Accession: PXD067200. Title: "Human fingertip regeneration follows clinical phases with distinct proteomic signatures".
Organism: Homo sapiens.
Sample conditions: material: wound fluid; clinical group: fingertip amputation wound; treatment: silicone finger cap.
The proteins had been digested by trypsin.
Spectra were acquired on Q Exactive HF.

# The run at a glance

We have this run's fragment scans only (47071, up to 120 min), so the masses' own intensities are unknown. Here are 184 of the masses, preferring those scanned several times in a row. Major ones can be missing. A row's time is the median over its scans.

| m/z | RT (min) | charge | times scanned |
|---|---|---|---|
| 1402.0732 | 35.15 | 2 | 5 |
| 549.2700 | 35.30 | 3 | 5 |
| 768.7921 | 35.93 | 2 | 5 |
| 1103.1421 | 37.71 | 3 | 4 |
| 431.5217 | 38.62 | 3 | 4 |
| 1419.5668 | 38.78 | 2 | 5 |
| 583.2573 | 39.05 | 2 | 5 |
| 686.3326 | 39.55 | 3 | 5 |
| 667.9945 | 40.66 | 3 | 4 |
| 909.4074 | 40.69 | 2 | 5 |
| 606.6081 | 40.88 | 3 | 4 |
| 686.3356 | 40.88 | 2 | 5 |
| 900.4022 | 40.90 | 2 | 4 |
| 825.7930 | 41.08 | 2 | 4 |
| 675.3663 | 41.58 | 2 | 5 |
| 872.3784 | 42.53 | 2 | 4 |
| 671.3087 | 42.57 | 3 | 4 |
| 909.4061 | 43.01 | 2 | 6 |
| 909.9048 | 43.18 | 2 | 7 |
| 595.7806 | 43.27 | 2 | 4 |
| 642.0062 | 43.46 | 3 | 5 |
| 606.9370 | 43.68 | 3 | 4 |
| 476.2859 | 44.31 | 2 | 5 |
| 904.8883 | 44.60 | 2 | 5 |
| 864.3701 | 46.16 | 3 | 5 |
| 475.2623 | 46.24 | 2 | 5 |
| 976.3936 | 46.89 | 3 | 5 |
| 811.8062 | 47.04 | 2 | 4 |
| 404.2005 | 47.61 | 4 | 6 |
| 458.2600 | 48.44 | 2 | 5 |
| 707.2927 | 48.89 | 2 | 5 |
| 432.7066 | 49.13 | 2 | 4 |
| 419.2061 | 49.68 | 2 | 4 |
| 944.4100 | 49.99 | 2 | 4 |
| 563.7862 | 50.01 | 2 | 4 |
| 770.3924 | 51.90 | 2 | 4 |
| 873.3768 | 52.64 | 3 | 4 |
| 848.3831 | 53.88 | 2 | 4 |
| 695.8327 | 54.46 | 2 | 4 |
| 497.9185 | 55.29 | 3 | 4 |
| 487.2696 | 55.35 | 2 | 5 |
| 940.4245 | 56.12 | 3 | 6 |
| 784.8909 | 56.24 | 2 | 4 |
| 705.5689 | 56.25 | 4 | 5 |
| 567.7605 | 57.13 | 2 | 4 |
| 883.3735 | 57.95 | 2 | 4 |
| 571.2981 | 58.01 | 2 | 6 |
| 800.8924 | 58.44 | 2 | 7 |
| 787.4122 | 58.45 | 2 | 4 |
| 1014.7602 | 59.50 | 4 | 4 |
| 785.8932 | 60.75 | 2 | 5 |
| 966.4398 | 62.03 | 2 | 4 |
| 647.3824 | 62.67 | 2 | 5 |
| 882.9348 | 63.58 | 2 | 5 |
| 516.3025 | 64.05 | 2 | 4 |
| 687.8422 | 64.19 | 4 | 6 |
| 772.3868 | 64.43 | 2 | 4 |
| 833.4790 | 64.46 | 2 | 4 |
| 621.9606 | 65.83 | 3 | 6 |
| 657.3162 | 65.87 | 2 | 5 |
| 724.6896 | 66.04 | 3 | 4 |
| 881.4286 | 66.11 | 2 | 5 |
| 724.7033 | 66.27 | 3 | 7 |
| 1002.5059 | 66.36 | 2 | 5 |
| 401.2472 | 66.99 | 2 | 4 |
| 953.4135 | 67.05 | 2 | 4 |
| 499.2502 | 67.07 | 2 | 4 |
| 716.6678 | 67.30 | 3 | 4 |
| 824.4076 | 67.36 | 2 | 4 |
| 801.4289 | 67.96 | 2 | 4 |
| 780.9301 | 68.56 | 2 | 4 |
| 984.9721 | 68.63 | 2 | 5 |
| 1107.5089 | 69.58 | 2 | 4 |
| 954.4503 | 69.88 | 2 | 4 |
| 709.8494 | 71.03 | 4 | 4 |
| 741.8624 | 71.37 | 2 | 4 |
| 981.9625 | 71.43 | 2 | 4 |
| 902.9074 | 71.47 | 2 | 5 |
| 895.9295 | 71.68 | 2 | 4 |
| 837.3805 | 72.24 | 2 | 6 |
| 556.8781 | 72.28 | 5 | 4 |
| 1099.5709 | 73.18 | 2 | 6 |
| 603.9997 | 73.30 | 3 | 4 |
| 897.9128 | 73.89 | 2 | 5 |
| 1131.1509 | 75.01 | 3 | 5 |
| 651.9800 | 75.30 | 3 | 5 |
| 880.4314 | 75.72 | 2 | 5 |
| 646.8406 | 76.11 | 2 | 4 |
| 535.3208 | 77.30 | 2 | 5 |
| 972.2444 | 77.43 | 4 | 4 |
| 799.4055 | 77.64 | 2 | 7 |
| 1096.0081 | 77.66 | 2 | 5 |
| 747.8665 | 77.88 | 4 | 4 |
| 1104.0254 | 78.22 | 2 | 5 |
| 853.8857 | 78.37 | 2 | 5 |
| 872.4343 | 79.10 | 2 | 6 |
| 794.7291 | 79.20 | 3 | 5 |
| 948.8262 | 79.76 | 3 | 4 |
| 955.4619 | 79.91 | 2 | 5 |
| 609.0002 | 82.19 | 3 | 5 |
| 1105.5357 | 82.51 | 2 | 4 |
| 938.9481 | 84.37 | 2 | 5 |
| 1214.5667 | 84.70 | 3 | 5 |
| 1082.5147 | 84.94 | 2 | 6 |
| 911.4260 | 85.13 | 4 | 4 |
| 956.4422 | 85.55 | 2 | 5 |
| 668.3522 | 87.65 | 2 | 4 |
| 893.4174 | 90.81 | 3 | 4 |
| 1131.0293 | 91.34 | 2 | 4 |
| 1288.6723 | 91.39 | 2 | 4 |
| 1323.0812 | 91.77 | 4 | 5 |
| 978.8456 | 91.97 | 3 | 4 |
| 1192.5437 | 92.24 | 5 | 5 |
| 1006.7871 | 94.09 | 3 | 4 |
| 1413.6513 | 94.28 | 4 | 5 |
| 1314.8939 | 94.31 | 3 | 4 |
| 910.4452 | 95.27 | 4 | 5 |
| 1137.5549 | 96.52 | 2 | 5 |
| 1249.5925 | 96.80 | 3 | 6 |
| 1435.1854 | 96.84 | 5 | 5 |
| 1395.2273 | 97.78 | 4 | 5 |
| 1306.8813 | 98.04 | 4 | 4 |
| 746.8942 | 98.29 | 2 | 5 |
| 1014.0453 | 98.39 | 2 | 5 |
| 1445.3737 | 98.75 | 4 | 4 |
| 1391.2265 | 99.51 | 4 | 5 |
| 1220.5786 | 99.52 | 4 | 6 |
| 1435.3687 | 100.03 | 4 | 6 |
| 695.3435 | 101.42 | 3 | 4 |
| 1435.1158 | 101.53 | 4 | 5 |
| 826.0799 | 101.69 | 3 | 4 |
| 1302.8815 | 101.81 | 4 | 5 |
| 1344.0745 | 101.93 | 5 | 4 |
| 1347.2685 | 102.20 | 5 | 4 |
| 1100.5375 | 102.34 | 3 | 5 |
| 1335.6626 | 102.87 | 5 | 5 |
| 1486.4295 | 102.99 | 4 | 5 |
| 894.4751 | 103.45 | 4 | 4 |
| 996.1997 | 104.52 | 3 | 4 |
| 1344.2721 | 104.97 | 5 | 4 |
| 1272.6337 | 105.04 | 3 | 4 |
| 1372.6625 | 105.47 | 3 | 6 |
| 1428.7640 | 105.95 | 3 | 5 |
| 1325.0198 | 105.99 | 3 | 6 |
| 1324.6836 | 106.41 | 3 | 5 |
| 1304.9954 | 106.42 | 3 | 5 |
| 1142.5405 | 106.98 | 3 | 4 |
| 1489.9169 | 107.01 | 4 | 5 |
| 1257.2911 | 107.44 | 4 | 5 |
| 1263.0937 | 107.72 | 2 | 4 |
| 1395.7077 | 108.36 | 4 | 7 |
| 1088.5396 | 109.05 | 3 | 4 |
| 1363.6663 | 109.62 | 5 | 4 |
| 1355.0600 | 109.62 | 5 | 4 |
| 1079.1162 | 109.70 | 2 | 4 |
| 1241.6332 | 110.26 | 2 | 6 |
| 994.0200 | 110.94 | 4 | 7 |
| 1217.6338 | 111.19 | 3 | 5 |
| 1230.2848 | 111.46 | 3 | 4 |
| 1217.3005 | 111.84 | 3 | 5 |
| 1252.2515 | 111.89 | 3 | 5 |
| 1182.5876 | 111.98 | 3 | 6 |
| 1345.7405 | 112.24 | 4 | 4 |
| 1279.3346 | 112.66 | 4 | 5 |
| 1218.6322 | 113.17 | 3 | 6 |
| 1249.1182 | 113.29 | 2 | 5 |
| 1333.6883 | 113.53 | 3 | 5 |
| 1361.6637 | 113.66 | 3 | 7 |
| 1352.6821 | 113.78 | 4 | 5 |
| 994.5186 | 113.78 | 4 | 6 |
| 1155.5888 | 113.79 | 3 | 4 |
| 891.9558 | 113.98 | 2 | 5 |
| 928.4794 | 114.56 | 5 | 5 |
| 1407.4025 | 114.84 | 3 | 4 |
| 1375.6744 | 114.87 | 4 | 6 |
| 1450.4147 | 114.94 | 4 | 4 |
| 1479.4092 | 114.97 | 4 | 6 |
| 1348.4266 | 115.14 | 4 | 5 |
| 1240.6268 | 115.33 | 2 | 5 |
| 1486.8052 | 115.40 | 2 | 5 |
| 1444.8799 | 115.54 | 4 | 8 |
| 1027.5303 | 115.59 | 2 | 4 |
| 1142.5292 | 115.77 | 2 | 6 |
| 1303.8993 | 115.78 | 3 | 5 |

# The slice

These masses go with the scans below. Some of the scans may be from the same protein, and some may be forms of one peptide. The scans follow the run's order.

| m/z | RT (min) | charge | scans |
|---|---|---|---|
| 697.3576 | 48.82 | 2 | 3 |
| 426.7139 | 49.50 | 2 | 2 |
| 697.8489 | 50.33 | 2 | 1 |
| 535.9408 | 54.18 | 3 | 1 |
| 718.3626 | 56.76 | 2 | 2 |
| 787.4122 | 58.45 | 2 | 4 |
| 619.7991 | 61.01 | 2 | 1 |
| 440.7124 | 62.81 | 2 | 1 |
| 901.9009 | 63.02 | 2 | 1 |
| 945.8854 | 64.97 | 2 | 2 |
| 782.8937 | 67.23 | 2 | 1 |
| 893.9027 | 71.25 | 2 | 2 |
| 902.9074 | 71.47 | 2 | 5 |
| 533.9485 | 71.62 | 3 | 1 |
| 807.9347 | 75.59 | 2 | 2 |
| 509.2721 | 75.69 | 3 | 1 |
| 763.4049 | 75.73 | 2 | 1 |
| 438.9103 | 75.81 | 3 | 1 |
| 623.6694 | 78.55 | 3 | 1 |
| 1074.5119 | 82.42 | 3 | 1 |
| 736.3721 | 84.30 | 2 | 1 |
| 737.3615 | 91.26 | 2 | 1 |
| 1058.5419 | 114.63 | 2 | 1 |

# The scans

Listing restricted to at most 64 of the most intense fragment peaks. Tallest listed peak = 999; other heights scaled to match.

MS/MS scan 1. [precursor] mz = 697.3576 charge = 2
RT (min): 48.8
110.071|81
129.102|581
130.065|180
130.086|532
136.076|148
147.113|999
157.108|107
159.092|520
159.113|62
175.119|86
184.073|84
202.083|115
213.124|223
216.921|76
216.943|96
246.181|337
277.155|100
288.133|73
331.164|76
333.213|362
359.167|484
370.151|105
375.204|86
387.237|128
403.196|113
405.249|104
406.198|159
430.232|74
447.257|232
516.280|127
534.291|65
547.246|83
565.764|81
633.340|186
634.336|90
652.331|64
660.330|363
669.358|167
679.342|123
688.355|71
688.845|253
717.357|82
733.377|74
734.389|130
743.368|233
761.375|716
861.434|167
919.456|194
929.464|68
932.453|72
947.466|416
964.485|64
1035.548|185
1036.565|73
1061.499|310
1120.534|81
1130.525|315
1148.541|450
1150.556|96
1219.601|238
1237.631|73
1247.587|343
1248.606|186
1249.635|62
Best hit: RSDTSLTWNSVK
Match probability: 0.99
From: Lactotransferrin (LTF, P02788)
Assignments: 147.113 is y1; 761.375 is b7; 129.102 is y1-H2O; 130.086 is y1-NH3; 159.092 is W immonium; 359.167 is b3; 1148.541 is b10; 947.466 is b8; 660.330 is b6; 333.213 is y3; 246.181 is y2; 1130.525 is b10-H2O; 1061.499 is b9; 688.845 is precursor-NH3++; 1219.601 is y11-H2O; 743.368 is b7-H2O; 447.257 is y4; 633.340 is y5; 1035.548 is y9; 734.389 is y6; 202.083 is int. NS; 184.073 is int. NS-H2O; 547.246 is b5; 717.357 is y6-NH3; 565.764 is b10-H2O++; 1120.534 is a10; 430.232 is y4-NH3; 288.133 is int. TW; 688.355 is precursor-H2O++

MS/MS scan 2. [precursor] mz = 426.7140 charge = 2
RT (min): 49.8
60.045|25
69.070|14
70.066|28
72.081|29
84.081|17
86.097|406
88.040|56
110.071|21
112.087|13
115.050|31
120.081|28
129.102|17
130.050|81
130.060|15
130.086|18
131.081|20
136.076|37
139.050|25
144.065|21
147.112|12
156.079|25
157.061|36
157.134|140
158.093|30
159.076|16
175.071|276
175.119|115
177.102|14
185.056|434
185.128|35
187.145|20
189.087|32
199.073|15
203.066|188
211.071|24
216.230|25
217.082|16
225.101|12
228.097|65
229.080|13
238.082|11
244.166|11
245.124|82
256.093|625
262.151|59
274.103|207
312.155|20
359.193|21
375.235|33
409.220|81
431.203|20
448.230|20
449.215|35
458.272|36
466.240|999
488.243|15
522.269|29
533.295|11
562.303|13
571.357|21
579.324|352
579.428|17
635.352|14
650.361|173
Best hit: DSAIGFSR
Match probability: 0.99
From: Lactotransferrin (LTF, P02788)
Assignments: 466.240 is y4; 256.093 is b3-H2O; 185.056 is b2-H2O; 86.097 is L/I immonium; 579.324 is y5; 175.071 is a2; 274.103 is b3; 203.066 is b2; 650.361 is y6; 157.134 is int. AI-CO; 175.119 is y1; 245.124 is y2-NH3; 409.220 is y3; 262.151 is y2; 88.040 is a1; 185.128 is int. AI; 449.215 is y4-NH3; 158.093 is y1-NH3; 120.081 is F immonium; 60.045 is S immonium; 131.081 is int. SA-CO; 448.230 is y4-H2O; 159.076 is int. SA; 562.303 is y5-NH3; 112.087 is R-NH3 immonium

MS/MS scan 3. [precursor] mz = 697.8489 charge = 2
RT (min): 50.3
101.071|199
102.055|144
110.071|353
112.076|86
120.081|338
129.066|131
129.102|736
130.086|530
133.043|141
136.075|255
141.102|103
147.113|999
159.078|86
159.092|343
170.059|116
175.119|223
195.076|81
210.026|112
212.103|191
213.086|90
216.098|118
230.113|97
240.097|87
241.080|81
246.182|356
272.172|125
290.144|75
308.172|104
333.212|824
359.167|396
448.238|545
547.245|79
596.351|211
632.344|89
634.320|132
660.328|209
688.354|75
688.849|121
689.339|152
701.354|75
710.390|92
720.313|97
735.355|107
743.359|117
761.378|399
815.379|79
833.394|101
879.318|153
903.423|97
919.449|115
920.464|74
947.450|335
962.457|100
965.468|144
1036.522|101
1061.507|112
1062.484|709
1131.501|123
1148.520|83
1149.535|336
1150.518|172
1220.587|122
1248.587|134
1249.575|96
Relative to scan 1, the neutral mass is about 0.98 Da heavier. Shared peaks include that scan's b3, b5, b6, b7, b8, y1, y2 and y3. Shifted by that mass: scan 1's b9 to 1062.484, b10 to 1149.535, y4 to 448.238, y5 to 634.320, y6 to 735.355.
Best hit: RSDTSLTWN[Deamidated]SVK
Match probability: 0.99
From: Lactotransferrin (LTF, P02788)
Assignments: 147.113 is y1; 333.212 is y3; 129.102 is y1-H2O; 1062.484 is b9; 448.238 is y4; 130.086 is y1-NH3; 761.378 is b7; 359.167 is b3; 246.182 is y2; 159.092 is W immonium; 1149.535 is b10; 947.450 is b8; 660.328 is b6; 689.339 is precursor-NH3++; 1248.587 is b11; 634.320 is y5; 1131.501 is b10-H2O; 1220.587 is y11-H2O; 688.849 is precursor-H2O++; 743.359 is b7-H2O; 735.355 is y6; 1036.522 is y9; 547.245 is b5

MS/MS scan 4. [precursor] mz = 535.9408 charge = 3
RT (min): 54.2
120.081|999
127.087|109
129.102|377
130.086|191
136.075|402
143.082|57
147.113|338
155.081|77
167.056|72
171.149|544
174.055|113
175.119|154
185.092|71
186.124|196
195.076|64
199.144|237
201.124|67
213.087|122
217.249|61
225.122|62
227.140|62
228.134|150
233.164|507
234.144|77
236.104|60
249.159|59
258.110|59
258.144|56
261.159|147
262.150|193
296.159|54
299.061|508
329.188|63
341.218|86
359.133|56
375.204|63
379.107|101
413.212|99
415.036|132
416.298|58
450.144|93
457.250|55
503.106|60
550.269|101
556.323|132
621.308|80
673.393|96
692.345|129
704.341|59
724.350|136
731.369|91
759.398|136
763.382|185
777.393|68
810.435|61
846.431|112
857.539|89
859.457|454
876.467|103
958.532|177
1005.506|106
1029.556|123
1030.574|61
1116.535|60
Best hit: VVW[Dioxidation]C[Carbamidomethyl]AVGEQELRK
Match probability: 0.90
From: Lactotransferrin (LTF, P02788)
Assignments: 171.149 is a2; 859.457 is y7; 129.102 is y1-H2O; 147.113 is y1; 199.144 is b2; 130.086 is y1-NH3; 958.532 is y8; 228.134 is int. AVG; 1029.556 is y9; 673.393 is y5; 450.144 is int. W[Dioxidation]C[Carbamidomethyl]A; 704.341 is y11++; 416.298 is y3

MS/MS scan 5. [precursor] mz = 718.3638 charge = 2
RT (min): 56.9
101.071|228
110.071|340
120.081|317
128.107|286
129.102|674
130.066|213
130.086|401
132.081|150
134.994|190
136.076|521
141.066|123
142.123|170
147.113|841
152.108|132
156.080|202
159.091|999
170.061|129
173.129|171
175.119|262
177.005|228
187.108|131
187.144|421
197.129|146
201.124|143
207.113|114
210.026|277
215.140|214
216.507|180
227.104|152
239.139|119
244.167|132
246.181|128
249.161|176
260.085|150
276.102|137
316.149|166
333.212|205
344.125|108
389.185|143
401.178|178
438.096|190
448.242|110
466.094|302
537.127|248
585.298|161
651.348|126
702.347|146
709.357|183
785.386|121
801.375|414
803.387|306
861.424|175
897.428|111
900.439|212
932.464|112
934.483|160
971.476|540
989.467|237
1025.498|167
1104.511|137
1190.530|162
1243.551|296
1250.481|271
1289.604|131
Compared with scan 1, the neutral mass is about 42.01 Da heavier. Shared peaks include scan 1's y1, y2 and y3. Moved by the same mass: scan 1's b3 to 401.178, b6 to 702.347, b7 to 803.387, b8 to 989.467, b10 to 1190.530.
Best hit: [Acetyl]-RSDTSLTWNSVK
Match probability: 0.65
Alternative assignments: something unlisted (0.35)
From: Lactotransferrin (LTF, P02788), if the peptide is right
Assignments: 159.091 is W immonium; 147.113 is y1; 129.102 is y1-H2O; 130.086 is y1-NH3; 803.387 is b7; 989.467 is b8; 333.212 is y3; 709.357 is precursor-H2O++; 401.178 is b3; 1190.530 is b10; 934.483 is y8; 702.347 is b6; 1289.604 is b11; 246.181 is y2; 785.386 is b7-H2O

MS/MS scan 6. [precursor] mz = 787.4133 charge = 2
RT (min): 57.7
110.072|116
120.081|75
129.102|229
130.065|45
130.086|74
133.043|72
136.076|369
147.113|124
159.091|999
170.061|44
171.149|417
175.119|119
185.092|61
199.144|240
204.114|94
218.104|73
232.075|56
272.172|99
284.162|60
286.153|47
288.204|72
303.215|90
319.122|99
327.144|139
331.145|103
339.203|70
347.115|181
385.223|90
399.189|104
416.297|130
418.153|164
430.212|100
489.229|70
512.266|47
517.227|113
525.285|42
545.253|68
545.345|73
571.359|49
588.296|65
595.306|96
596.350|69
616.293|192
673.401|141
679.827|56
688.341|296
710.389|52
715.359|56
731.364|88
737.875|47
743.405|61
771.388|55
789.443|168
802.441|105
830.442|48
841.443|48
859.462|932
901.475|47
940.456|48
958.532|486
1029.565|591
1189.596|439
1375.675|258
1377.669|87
Against scan 4, this peptide measures about 31.99 Da lighter. Shared peaks include scan 4's b2, y1, y3, y5, y7, y8 and y9. Moved by the same mass, divided by the ion's charge: scan 4's y11++ to 688.341.
Best hit: VVWC[Carbamidomethyl]AVGEQELRK
Match probability: 0.99
From: Lactotransferrin (LTF, P02788)
Assignments: 159.091 is W immonium; 859.462 is y7; 1029.565 is y9; 958.532 is y8; 1189.596 is y10; 171.149 is a2; 688.341 is y11++; 1375.675 is y11; 199.144 is b2; 129.102 is y1-H2O; 616.293 is b5; 347.115 is int. WC[Carbamidomethyl]; 418.153 is int. WC[Carbamidomethyl]A; 673.401 is y5; 416.297 is y3; 147.113 is y1; 802.441 is y6; 331.145 is int. C[Carbamidomethyl]AV; 319.122 is int. WC[Carbamidomethyl]-CO; 595.306 is y10++; 303.215 is y2; 385.223 is b3; 130.086 is y1-NH3; 545.345 is y4; 133.043 is C(cam) immonium; 545.253 is b4; 588.296 is a5; 232.075 is int. C[Carbamidomethyl]A; 679.827 is y11-NH3++; 715.359 is b6; 841.443 is y7-H2O; 286.153 is int. VW; 737.875 is y12++

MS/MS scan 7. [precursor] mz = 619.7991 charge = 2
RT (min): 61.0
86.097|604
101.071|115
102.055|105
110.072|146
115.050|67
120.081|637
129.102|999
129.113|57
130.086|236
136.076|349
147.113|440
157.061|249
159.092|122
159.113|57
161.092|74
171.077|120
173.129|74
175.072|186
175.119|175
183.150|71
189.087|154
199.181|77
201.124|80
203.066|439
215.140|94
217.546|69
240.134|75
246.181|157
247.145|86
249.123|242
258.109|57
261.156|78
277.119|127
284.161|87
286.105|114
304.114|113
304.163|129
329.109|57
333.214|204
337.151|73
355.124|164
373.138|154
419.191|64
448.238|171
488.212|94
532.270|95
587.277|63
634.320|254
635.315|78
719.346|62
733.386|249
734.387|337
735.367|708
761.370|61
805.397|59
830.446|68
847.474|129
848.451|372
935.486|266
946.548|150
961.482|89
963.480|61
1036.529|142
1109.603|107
Compared with scan 3, this peptide measures about 156.10 Da lighter. Recurring here: scan 3's y1, y2, y3, y4, y5, y6 and y9. Moved by the same mass: that scan's b3 to 203.066 (b2 here).
Best hit: SDTSLTWN[Deamidated]SVK
Match probability: 0.99
From: Lactotransferrin (LTF, P02788)
Assignments: 129.102 is y1-H2O; 735.367 is y6; 86.097 is L/I immonium; 147.113 is y1; 203.066 is b2; 848.451 is y7; 935.486 is y8; 634.320 is y5; 130.086 is y1-NH3; 333.214 is y3; 175.072 is a2; 448.238 is y4; 246.181 is y2; 189.087 is int. TS; 373.138 is b4-H2O; 1036.529 is y9; 159.092 is W immonium; 171.077 is int. TS-H2O; 286.105 is b3-H2O; 304.114 is b3; 215.140 is int. LT; 488.212 is int. WN[Deamidated]SV; 201.124 is int. SL; 173.129 is int. SL-CO; 161.092 is int. TS-CO; 830.446 is y7-H2O

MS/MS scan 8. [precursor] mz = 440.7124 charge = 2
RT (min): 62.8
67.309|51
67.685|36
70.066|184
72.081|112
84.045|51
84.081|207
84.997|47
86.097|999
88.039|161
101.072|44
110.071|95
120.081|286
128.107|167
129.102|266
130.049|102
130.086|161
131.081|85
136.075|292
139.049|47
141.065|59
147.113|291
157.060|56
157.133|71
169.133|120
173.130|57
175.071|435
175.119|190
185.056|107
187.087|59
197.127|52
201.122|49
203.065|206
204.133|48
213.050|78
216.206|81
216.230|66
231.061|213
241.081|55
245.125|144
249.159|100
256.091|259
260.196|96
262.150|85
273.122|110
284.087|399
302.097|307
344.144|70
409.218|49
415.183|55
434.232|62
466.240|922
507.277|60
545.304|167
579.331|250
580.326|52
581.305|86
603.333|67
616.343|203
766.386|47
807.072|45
Relative to scan 2, the neutral mass is about 28.00 Da heavier. The peaks in common include that scan's y1, y2, y3 and y4. Moved by the same mass: scan 2's b2 to 231.061, b3 to 302.097.
Best hit: [Formyl]-DSAIGFSR
Match probability: 0.65
Alternative assignments: DS[Formyl]AIGFSR (0.25); something unlisted (0.10)
From: Lactotransferrin (LTF, P02788)
Assignments for the first candidate: 86.097 is L/I immonium; 466.240 is y4; 284.087 is b3-H2O; 302.097 is b3; 120.081 is F immonium; 231.061 is b2; 203.065 is a2; 175.119 is y1; 88.039 is D immonium; 245.125 is y2-NH3; 262.150 is y2; 213.050 is b2-H2O; 415.183 is b4; 409.218 is y3

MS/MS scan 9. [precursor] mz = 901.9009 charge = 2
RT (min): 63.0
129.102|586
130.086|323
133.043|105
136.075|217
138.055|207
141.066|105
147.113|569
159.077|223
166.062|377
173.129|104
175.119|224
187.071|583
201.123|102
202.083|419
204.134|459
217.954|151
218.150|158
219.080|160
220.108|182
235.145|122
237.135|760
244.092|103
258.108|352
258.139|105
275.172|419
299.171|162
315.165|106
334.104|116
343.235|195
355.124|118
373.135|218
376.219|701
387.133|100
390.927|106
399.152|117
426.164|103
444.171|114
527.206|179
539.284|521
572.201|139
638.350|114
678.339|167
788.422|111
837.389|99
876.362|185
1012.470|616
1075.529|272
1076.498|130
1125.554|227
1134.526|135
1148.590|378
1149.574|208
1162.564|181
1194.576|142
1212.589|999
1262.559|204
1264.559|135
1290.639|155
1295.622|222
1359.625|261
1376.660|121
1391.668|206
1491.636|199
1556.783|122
Best hit: GEADAM[Oxidation]SLD[Dehydrated]GGYVYTAGK
Match probability: 0.85
Alternative assignments: something unlisted (0.15)
From: Lactotransferrin (LTF, P02788)
Assignments: 1212.589 is y12; 376.219 is y4; 1012.470 is y10; 129.102 is y1-H2O; 187.071 is b2; 147.113 is y1; 539.284 is y5; 204.134 is y2; 275.172 is y3; 258.108 is b3; 130.086 is y1-NH3; 1359.625 is y13; 1125.554 is y11; 159.077 is a2; 1295.622 is y13-CH4SO; 373.135 is b4; 136.075 is Y immonium; 527.206 is b6-CH4SO; 219.080 is int. AM[Oxidation]; 1194.576 is y12-H2O; 355.124 is b4-H2O; 334.104 is int. DAM[Oxidation]; 638.350 is y6; 444.171 is b5; 173.129 is int. SL-CO; 426.164 is b5-H2O; 201.123 is int. SL

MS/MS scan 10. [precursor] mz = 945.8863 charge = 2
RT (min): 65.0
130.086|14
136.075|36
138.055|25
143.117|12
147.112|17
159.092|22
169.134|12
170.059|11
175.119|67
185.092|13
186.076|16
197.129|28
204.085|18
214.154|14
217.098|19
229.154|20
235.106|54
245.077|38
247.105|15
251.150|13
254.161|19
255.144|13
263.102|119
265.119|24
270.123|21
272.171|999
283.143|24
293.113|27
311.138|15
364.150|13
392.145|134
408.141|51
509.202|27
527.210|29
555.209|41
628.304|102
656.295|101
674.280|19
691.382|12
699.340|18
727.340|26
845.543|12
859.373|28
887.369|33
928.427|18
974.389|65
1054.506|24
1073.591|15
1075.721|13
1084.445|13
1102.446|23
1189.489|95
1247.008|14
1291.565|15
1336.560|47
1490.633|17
Best hit: FDEYFSQS[Formyl]C[Carbamidomethyl]APGSDPR
Match probability: 0.65
Alternative assignments: FDEYFSQSC[Carbamidomethyl]APGS[Formyl]DPR (0.20); something unlisted (0.15)
From: Lactotransferrin (LTF, P02788)
Assignments for the first candidate: 272.171 is y2; 392.145 is b3; 263.102 is b2; 628.304 is y6; 1189.489 is y11; 175.119 is y1; 974.389 is y9; 235.106 is a2; 408.141 is int. DEY; 1336.560 is y12; 555.209 is b4; 245.077 is int. DE; 136.075 is Y immonium; 527.210 is a4; 859.373 is y8; 293.113 is int. EY; 265.119 is int. EY-CO; 283.143 is int. YF-CO; 1102.446 is y10; 254.161 is y2-H2O; 699.340 is y7; 311.138 is int. YF; 1084.445 is y10-H2O; 255.144 is y2-NH3; 364.150 is a3

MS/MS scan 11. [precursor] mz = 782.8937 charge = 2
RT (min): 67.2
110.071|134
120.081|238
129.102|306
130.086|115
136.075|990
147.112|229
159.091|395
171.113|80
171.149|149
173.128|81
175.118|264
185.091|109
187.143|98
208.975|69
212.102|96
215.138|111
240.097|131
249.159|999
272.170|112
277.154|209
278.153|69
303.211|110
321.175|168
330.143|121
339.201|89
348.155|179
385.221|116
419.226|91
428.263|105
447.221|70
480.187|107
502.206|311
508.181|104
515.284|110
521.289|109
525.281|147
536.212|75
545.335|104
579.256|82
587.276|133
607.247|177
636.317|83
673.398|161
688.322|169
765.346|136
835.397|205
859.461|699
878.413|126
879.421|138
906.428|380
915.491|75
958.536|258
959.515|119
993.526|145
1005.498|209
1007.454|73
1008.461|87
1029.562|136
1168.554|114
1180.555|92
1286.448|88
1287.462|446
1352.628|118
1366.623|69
Against scan 6, the neutral mass is about 9.04 Da lighter. Shared peaks include that scan's b3, y1, y2, y4, y5, y7, y8 and y9. Moved by the same mass: that scan's b4 to 536.212, b5 to 607.247, y10 to 1180.555, y11 to 1366.623.
Best hit: VVWC[Trioxidation]AVGEQELRK
Match probability: 0.90
From: Lactotransferrin (LTF, P02788)
Assignments: 859.461 is y7; 159.091 is W immonium; 129.102 is y1-H2O; 958.536 is y8; 147.112 is y1; 607.247 is b5; 673.398 is y5; 171.149 is a2; 1029.562 is y9; 385.221 is b3; 130.086 is y1-NH3; 515.284 is y9++; 303.211 is y2; 508.181 is int. VWC[Trioxidation]A; 545.335 is y4; 1180.555 is y10; 579.256 is a5; 536.212 is b4; 1366.623 is y11

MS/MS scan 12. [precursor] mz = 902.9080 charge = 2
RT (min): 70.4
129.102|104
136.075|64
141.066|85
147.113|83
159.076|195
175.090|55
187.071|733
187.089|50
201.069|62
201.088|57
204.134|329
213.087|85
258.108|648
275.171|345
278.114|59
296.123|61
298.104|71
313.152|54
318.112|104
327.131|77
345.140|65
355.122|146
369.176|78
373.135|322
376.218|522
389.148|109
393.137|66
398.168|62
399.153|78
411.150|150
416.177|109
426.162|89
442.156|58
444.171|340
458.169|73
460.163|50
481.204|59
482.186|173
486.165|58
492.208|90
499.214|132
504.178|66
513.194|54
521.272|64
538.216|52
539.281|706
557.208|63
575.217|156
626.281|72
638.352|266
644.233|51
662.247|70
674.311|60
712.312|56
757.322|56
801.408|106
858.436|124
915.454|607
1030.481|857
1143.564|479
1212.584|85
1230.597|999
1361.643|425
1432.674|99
Relative to scan 9, the neutral mass is about 2.01 Da heavier. Shared peaks include that scan's b4, b5, y1, y2, y3, y4, y5 and y6. Moved by the same mass: scan 9's y13 to 1361.643.
Best hit: GEADAMSLDGGYVYTAGK
Match probability: 0.99
From: Lactotransferrin (LTF, P02788)
Assignments: 1230.597 is y12; 1030.481 is y10; 187.071 is b2; 539.281 is y5; 258.108 is b3; 915.454 is y9; 376.218 is y4; 1143.564 is y11; 1361.643 is y13; 275.171 is y3; 444.171 is b5; 204.134 is y2; 373.135 is b4; 638.352 is y6; 159.076 is a2; 575.217 is b6; 355.122 is b4-H2O; 858.436 is y8; 389.148 is int. ADAM; 416.177 is a5; 801.408 is y7; 318.112 is int. DAM; 129.102 is y1-H2O; 1432.674 is y14; 426.162 is b5-H2O; 1212.584 is y12-H2O; 147.113 is y1; 662.247 is b7; 393.137 is int. DGGY; 345.140 is a4; 521.272 is y5-H2O; 136.075 is Y immonium; 278.114 is int. GGY; 201.088 is int. EA; 757.322 is b8-H2O; 644.233 is b7-H2O

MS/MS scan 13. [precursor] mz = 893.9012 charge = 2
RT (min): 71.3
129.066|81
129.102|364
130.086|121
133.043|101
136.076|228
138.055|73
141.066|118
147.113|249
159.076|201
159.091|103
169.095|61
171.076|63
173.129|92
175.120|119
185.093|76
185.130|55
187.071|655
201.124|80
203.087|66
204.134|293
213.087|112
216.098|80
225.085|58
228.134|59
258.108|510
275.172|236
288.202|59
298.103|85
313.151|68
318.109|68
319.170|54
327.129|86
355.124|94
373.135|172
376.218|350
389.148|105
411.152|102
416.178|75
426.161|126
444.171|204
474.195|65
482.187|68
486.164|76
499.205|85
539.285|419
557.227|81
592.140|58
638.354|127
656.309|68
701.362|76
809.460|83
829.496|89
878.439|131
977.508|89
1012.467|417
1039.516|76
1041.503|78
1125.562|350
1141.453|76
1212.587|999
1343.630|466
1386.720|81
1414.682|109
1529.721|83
Relative to scan 9, the neutral mass is about 16.00 Da lighter. Recurring here: that scan's y2, y3, y4, y5, y6, y10, y11 and y12. Shifted by that mass: that scan's y13 to 1343.630.
Best hit: GEADAMSLD[Dehydrated]GGYVYTAGK
Match probability: 0.85
Alternative assignments: something unlisted (0.15)
From: Lactotransferrin (LTF, P02788)
Assignments: 1212.587 is y12; 187.071 is b2; 258.108 is b3; 1343.630 is y13; 539.285 is y5; 1012.467 is y10; 129.102 is y1-H2O; 376.218 is y4; 1125.562 is y11; 204.134 is y2; 147.113 is y1; 275.172 is y3; 136.076 is Y immonium; 444.171 is b5; 159.076 is a2; 373.135 is b4; 638.354 is y6; 426.161 is b5-H2O; 130.086 is y1-NH3; 1414.682 is y14; 389.148 is int. ADAM; 355.124 is b4-H2O; 173.129 is int. SL-CO; 1529.721 is y15; 129.066 is int. AG; 201.124 is int. SL; 416.178 is a5; 318.109 is int. DAM; 203.087 is int. AM

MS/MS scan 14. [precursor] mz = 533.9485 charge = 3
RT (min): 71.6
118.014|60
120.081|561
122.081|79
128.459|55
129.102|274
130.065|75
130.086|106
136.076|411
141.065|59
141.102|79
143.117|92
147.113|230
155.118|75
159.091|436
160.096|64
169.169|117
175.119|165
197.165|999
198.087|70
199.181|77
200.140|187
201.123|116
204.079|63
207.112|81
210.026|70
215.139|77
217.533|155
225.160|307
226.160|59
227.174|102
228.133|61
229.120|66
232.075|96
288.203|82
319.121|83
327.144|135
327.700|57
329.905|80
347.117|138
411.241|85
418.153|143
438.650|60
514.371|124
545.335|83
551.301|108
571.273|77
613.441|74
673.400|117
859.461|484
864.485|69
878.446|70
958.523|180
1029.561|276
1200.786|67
Against scan 6, this peptide measures about 26.01 Da heavier. Shared peaks include scan 6's y1, y4, y5, y7, y8 and y9. Shifted by that mass: scan 6's b2 to 225.160, b3 to 411.241, b4 to 571.273.
Best hit: [Delta:H(2)C(2)]-VVWC[Carbamidomethyl]AVGEQELRK
Match probability: 0.85
Alternative assignments: something unlisted (0.15)
From: Lactotransferrin (LTF, P02788)
Assignments: 197.165 is a2; 859.461 is y7; 159.091 is W immonium; 225.160 is b2; 1029.561 is y9; 129.102 is y1-H2O; 147.113 is y1; 200.140 is y3-NH3++; 958.523 is y8; 418.153 is int. WC[Carbamidomethyl]A; 347.117 is int. WC[Carbamidomethyl]; 673.400 is y5; 130.086 is y1-NH3; 232.075 is int. C[Carbamidomethyl]A; 411.241 is b3; 319.121 is int. WC[Carbamidomethyl]-CO; 545.335 is y4; 571.273 is b4; 160.096 is W immonium M+1; 204.079 is int. C[Carbamidomethyl]A-CO; 228.133 is int. AVG

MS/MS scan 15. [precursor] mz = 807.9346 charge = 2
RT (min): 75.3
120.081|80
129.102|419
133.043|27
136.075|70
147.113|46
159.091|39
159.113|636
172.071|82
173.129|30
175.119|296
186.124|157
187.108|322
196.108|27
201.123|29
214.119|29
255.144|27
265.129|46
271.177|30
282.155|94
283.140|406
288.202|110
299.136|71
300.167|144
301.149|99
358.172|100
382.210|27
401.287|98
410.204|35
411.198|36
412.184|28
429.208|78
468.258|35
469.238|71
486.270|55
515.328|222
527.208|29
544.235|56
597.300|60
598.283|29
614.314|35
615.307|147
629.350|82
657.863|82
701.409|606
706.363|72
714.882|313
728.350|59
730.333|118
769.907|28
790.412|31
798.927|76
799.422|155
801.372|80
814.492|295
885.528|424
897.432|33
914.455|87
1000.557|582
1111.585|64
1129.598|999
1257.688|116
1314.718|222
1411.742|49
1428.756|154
Best hit: SVNGKEDAIWNLLR
Match probability: 0.99
From: Lactotransferrin (LTF, P02788)
Assignments: 1129.598 is y9; 159.113 is a2; 701.409 is y5; 1000.557 is y8; 885.528 is y7; 283.140 is b3-H2O; 187.108 is b2; 714.882 is y12++; 175.119 is y1; 814.492 is y6; 1314.718 is y11; 515.328 is y4; 186.124 is int. GK; 799.422 is precursor-NH3++; 1428.756 is y12; 615.307 is b6; 300.167 is int. NGK; 730.333 is b7; 1257.688 is y10; 288.202 is y2; 358.172 is b4; 301.149 is b3; 401.287 is y3; 914.455 is b9; 657.863 is y11++; 172.071 is int. NG; 629.350 is y10++; 801.372 is b8; 429.208 is int. NGKE; 798.927 is precursor-H2O++; 706.363 is y12-NH3++; 469.238 is b5-NH3; 1111.585 is y9-H2O; 597.300 is b6-H2O; 486.270 is b5; 1411.742 is y12-NH3; 159.091 is W immonium; 468.258 is b5-H2O; 897.432 is b9-NH3; 271.177 is y2-NH3; 214.119 is int. VN; 598.283 is b6-NH3

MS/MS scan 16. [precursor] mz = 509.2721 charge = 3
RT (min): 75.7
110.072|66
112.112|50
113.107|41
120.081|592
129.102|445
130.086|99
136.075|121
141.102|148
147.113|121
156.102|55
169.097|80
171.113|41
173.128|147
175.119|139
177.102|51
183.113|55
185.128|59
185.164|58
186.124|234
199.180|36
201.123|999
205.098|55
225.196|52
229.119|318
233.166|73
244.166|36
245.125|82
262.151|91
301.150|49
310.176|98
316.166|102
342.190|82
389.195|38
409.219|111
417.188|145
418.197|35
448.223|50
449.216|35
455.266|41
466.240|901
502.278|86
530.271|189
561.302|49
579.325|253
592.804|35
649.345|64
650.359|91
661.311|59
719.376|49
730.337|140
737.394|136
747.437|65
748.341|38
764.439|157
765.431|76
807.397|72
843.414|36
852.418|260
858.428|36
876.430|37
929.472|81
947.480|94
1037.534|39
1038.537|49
Against scan 2, this peptide measures about 673.38 Da heavier. The peaks in common include that scan's y1, y2, y3, y4, y5 and y6. Moved by the same mass: that scan's b3 to 947.480 (b8 here).
Best hit: DLLFK[Carbamidomethyl]DSAIGFSR
Match probability: 0.90
From: Lactotransferrin (LTF, P02788)
Assignments: 201.123 is a2; 466.240 is y4; 120.081 is F immonium; 229.119 is b2; 852.418 is y8; 579.325 is y5; 175.119 is y1; 737.394 is y7; 409.219 is y3; 947.480 is b8; 262.151 is y2; 650.359 is y6; 245.125 is y2-NH3; 929.472 is b8-H2O; 649.345 is y11++; 185.128 is int. AI; 205.098 is int. GF; 177.102 is int. GF-CO; 448.223 is y4-H2O; 301.150 is int. K[Carbamidomethyl]D; 719.376 is y7-H2O; 561.302 is int. LFK[Carbamidomethyl]D; 1038.537 is y9 M+1; 171.113 is int. IG; 1037.534 is y9; 858.428 is b7-H2O; 449.216 is y4-NH3; 592.804 is y10++; 418.197 is y8-NH3++

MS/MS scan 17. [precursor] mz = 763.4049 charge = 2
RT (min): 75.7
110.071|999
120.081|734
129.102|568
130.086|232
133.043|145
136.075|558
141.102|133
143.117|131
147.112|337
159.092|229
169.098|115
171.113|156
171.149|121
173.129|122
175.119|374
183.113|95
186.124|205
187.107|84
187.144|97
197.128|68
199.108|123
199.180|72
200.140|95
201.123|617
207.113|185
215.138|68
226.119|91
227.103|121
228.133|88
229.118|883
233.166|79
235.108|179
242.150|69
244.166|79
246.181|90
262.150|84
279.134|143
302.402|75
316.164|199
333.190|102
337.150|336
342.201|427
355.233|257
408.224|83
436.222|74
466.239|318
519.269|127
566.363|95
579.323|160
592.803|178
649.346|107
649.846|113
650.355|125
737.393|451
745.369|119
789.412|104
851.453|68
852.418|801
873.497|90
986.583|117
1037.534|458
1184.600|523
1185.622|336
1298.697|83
Same neutral mass as scan 16, in a different charge state and at about the same time. Recurring here: scan 16's y4, y5, y6, y7, y8, y9, y10++ and y11++.
Best hit: DLLFK[Carbamidomethyl]DSAIGFSR
Match probability: 0.75
Alternative assignments: something unlisted (0.25)
From: Lactotransferrin (LTF, P02788), if the peptide is right
Assignments: 229.118 is b2; 852.418 is y8; 120.081 is F immonium; 201.123 is a2; 1184.600 is y10; 1037.534 is y9; 737.393 is y7; 342.201 is b3; 175.119 is y1; 466.239 is y4; 207.113 is int. FS-CO; 235.108 is int. FS; 592.803 is y10++; 579.323 is y5; 171.113 is int. IG; 143.117 is int. IG-CO; 519.269 is y9++; 650.355 is y6; 649.846 is y11++ M+1; 649.346 is y11++; 789.412 is b6; 333.190 is int. FK[Carbamidomethyl]; 262.150 is y2; 242.150 is int. AIG

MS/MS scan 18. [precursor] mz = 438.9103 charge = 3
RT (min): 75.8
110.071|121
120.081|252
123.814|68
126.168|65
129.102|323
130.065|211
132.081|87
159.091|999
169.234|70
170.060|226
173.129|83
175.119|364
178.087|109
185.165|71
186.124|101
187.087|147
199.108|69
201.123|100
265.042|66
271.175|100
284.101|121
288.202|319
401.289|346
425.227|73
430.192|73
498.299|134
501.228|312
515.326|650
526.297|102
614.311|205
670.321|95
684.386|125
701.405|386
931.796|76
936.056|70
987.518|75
Compared with scan 15, this peptide measures about 300.15 Da lighter. The peaks in common include scan 15's y1, y2, y3, y4 and y5. Moved by the same mass: scan 15's b5 to 186.124 (b2 here), b7 to 430.192 (b4 here), b8 to 501.228 (b5 here), b9 to 614.311 (b6 here).
Best hit: GKEDAIWNLLR
Match probability: 0.99
From: Lactotransferrin (LTF, P02788)
Assignments: 159.091 is W immonium; 515.326 is y4; 701.405 is y5; 175.119 is y1; 401.289 is y3; 288.202 is y2; 501.228 is b5; 614.311 is b6; 498.299 is y4-NH3; 684.386 is y5-NH3; 186.124 is b2; 271.175 is y2-NH3; 430.192 is b4

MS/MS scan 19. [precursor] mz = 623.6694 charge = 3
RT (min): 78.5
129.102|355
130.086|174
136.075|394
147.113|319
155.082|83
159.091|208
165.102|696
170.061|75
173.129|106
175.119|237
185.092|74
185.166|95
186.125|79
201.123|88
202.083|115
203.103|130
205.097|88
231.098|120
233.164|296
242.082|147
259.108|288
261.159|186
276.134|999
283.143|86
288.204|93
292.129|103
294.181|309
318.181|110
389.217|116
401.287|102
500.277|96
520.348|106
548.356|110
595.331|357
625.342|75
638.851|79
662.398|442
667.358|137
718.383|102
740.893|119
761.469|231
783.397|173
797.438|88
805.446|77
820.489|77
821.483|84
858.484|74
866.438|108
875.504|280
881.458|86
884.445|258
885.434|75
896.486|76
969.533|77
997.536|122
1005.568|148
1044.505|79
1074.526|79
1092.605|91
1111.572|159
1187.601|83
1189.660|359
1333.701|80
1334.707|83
Best hit: FQLFGSPSGQK[Carbamidomethyl]DLLFK
Match probability: 0.65
Alternative assignments: FQLFGSPSGQKD[Carbamidomethyl]LLFK (0.10); something unlisted (0.25)
From: Lactotransferrin (LTF, P02788), if the peptide is right
Assignments for the first candidate: 276.134 is b2; 1189.660 is y10; 595.331 is y10++; 129.102 is y1-H2O; 147.113 is y1; 294.181 is y2; 259.108 is b2-NH3; 130.086 is y1-NH3; 1005.568 is y8; 667.358 is y12++; 740.893 is y13++; 389.217 is b3; 318.181 is int. LFG; 520.348 is y4; 292.129 is int. FGS; 1092.605 is y9; 797.438 is y14++; 1334.707 is y12 M+1; 1333.701 is y12; 638.851 is y11++; 820.489 is y6

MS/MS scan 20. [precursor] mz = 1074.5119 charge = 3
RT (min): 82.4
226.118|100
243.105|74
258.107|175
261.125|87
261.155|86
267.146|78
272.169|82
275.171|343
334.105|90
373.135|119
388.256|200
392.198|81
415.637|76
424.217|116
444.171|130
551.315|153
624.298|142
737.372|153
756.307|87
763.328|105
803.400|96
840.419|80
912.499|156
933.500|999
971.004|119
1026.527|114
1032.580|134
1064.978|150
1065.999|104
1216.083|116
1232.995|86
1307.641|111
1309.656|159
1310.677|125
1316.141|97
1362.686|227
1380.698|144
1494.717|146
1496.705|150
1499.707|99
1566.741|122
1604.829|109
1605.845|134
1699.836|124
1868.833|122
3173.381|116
Best hit: GEADAM[Oxidation]SLDGGYVYTAGK[Carbamidomethyl]C[Carbamidomethyl]GLVPVLAENYK
Match probability: 0.35
Alternative assignments: something unlisted (0.65)
From: Lactotransferrin (LTF, P02788), if the peptide is right
Assignments: 933.500 is y8; 1362.686 is y12; 258.107 is b3; 737.372 is y6; 1380.698 is y25-H2O++; 624.298 is y5; 1032.580 is y9; 1605.845 is y14 M+1; 444.171 is b5; 373.135 is b4; 1216.083 is y22++; 424.217 is y3; 1307.641 is y24-NH3++; 1604.829 is y14; 1316.141 is y24++; 334.105 is int. DAM[Oxidation]

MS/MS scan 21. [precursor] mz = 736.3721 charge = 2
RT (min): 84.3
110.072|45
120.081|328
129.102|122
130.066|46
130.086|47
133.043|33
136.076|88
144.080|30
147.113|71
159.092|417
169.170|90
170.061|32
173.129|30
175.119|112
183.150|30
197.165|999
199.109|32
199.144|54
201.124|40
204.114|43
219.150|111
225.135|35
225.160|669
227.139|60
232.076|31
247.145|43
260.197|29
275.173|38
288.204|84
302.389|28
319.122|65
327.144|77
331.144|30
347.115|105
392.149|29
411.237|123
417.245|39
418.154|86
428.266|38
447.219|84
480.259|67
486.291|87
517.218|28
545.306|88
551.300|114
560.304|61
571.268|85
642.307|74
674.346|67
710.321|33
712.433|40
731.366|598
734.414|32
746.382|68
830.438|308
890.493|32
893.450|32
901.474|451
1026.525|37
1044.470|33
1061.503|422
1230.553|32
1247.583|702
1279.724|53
Relative to scan 14, this peptide measures about 128.09 Da lighter. Recurring here: that scan's b2, b3 and b4. Shifted by that mass: that scan's y4 to 417.245 (y3 here), y5 to 545.306 (y4 here), y7 to 731.366 (y6 here), y8 to 830.438 (y7 here), y9 to 901.474 (y8 here).
Best hit: [Delta:H(2)C(2)]-VVWC[Carbamidomethyl]AVGEQELR
Match probability: 0.85
Alternative assignments: something unlisted (0.15)
From: Lactotransferrin (LTF, P02788)
Assignments: 197.165 is a2; 1247.583 is y10; 225.160 is b2; 731.366 is y6; 901.474 is y8; 1061.503 is y9; 159.092 is W immonium; 830.438 is y7; 411.237 is b3; 175.119 is y1; 347.115 is int. WC[Carbamidomethyl]; 545.306 is y4; 418.154 is int. WC[Carbamidomethyl]A; 571.268 is b4; 288.204 is y2; 642.307 is b5; 674.346 is y5; 319.122 is int. WC[Carbamidomethyl]-CO; 417.245 is y3; 133.043 is C(cam) immonium; 1044.470 is y9-NH3; 1230.553 is y10-NH3; 232.076 is int. C[Carbamidomethyl]A; 331.144 is int. C[Carbamidomethyl]AV

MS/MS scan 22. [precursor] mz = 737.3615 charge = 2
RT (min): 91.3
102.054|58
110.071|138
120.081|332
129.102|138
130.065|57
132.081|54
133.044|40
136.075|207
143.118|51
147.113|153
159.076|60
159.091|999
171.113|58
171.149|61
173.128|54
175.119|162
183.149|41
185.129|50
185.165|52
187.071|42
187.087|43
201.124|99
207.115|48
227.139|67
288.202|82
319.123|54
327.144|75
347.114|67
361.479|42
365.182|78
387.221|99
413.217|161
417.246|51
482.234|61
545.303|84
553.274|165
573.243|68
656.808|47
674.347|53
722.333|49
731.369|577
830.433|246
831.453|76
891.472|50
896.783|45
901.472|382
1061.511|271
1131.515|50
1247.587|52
Against scan 21, this peptide measures about 1.98 Da heavier. Shared peaks include scan 21's y3, y4, y5, y6, y7, y8, y9 and y10. Shifted by that mass: scan 21's b2 to 227.139, b3 to 413.217, b4 to 573.243.
Best hit: [Formyl]-VVWC[Carbamidomethyl]AVGEQELR
Match probability: 0.85
Alternative assignments: something unlisted (0.15)
From: Lactotransferrin (LTF, P02788)
Assignments: 159.091 is W immonium; 731.369 is y6; 901.472 is y8; 1061.511 is y9; 830.433 is y7; 175.119 is y1; 413.217 is b3; 545.303 is y4; 288.202 is y2; 573.243 is b4; 227.139 is b2; 159.076 is int. GE-CO; 102.054 is E immonium; 171.113 is int. AV; 674.347 is y5; 1247.587 is y10; 417.246 is y3; 143.118 is int. AV-CO; 187.071 is int. GE; 133.044 is C(cam) immonium

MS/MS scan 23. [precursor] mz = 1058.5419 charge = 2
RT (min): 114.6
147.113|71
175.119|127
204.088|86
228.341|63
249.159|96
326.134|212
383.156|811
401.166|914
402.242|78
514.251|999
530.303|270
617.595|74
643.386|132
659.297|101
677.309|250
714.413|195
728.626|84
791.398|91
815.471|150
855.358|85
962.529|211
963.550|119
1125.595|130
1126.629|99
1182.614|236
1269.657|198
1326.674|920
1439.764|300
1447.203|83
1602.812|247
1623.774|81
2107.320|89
Best hit: [Formyl]-IDSGLYLGSGYFTAIQNLR
Match probability: 0.85
Alternative assignments: something unlisted (0.15)
From: Lactotransferrin (LTF, P02788)
Assignments: 514.251 is b5; 1326.674 is y12; 401.166 is b4; 383.156 is b4-H2O; 1439.764 is y13; 530.303 is y4; 677.309 is b6; 1602.812 is y14; 1182.614 is y10; 326.134 is b3-H2O; 962.529 is y8; 1269.657 is y11; 714.413 is y6; 815.471 is y7; 643.386 is y5; 1125.595 is y9; 175.119 is y1; 659.297 is b6-H2O; 402.242 is y3

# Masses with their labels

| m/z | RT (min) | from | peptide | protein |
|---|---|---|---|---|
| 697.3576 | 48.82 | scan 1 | RSDTSLTWNSVK | LTF |
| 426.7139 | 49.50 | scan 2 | DSAIGFSR | LTF |
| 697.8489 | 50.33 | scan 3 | RSDTSLTWN[Deamidated]SVK | LTF |
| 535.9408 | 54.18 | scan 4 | VVW[Dioxidation]C[Carbamidomethyl]AVGEQELRK | LTF |
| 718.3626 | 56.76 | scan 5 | [Acetyl]-RSDTSLTWNSVK (uncertain) | LTF, if the peptide is right |
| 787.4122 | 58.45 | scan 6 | VVWC[Carbamidomethyl]AVGEQELRK | LTF |
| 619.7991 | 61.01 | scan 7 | SDTSLTWN[Deamidated]SVK | LTF |
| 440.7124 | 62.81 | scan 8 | [Formyl]-DSAIGFSR (site uncertain) | LTF |
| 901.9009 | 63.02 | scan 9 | GEADAM[Oxidation]SLD[Dehydrated]GGYVYTAGK | LTF |
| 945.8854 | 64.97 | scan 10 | FDEYFSQS[Formyl]C[Carbamidomethyl]APGSDPR (site uncertain) | LTF |
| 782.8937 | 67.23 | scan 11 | VVWC[Trioxidation]AVGEQELRK | LTF |
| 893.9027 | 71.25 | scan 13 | GEADAMSLD[Dehydrated]GGYVYTAGK | LTF |
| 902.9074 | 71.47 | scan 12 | GEADAMSLDGGYVYTAGK | LTF |
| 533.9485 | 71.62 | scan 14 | [Delta:H(2)C(2)]-VVWC[Carbamidomethyl]AVGEQELRK | LTF |
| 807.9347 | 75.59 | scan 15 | SVNGKEDAIWNLLR | LTF |
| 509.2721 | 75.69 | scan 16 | DLLFK[Carbamidomethyl]DSAIGFSR | LTF |
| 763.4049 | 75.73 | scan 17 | DLLFK[Carbamidomethyl]DSAIGFSR (uncertain) | LTF, if the peptide is right |
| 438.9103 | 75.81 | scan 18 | GKEDAIWNLLR | LTF |
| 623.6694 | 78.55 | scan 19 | FQLFGSPSGQK[Carbamidomethyl]DLLFK (uncertain) | LTF, if the peptide is right |
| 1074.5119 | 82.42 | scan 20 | GEADAM[Oxidation]SLDGGYVYTAGK[Carbamidomethyl]C[Carbamidomethyl]GLVPVLAENYK (only a guess) | LTF, if the peptide is right |
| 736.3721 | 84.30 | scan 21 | [Delta:H(2)C(2)]-VVWC[Carbamidomethyl]AVGEQELR | LTF |
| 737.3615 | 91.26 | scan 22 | [Formyl]-VVWC[Carbamidomethyl]AVGEQELR | LTF |
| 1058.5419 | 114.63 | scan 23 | [Formyl]-IDSGLYLGSGYFTAIQNLR | LTF |

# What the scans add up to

- Scans 1, 2, 3, 4, 6, 7, 8, 9, 10, 11, 12, 13, 14, 15, 16, 18, 21, 22 and 23: 11 peptides of Lactotransferrin (LTF, P02788). These scans cover residues 278-291, 316-328, 333-351, 364-376, 406-423, 462-473 and 504-519 of its 710 residues. Scans 5, 17, 19 and 20 may belong here too.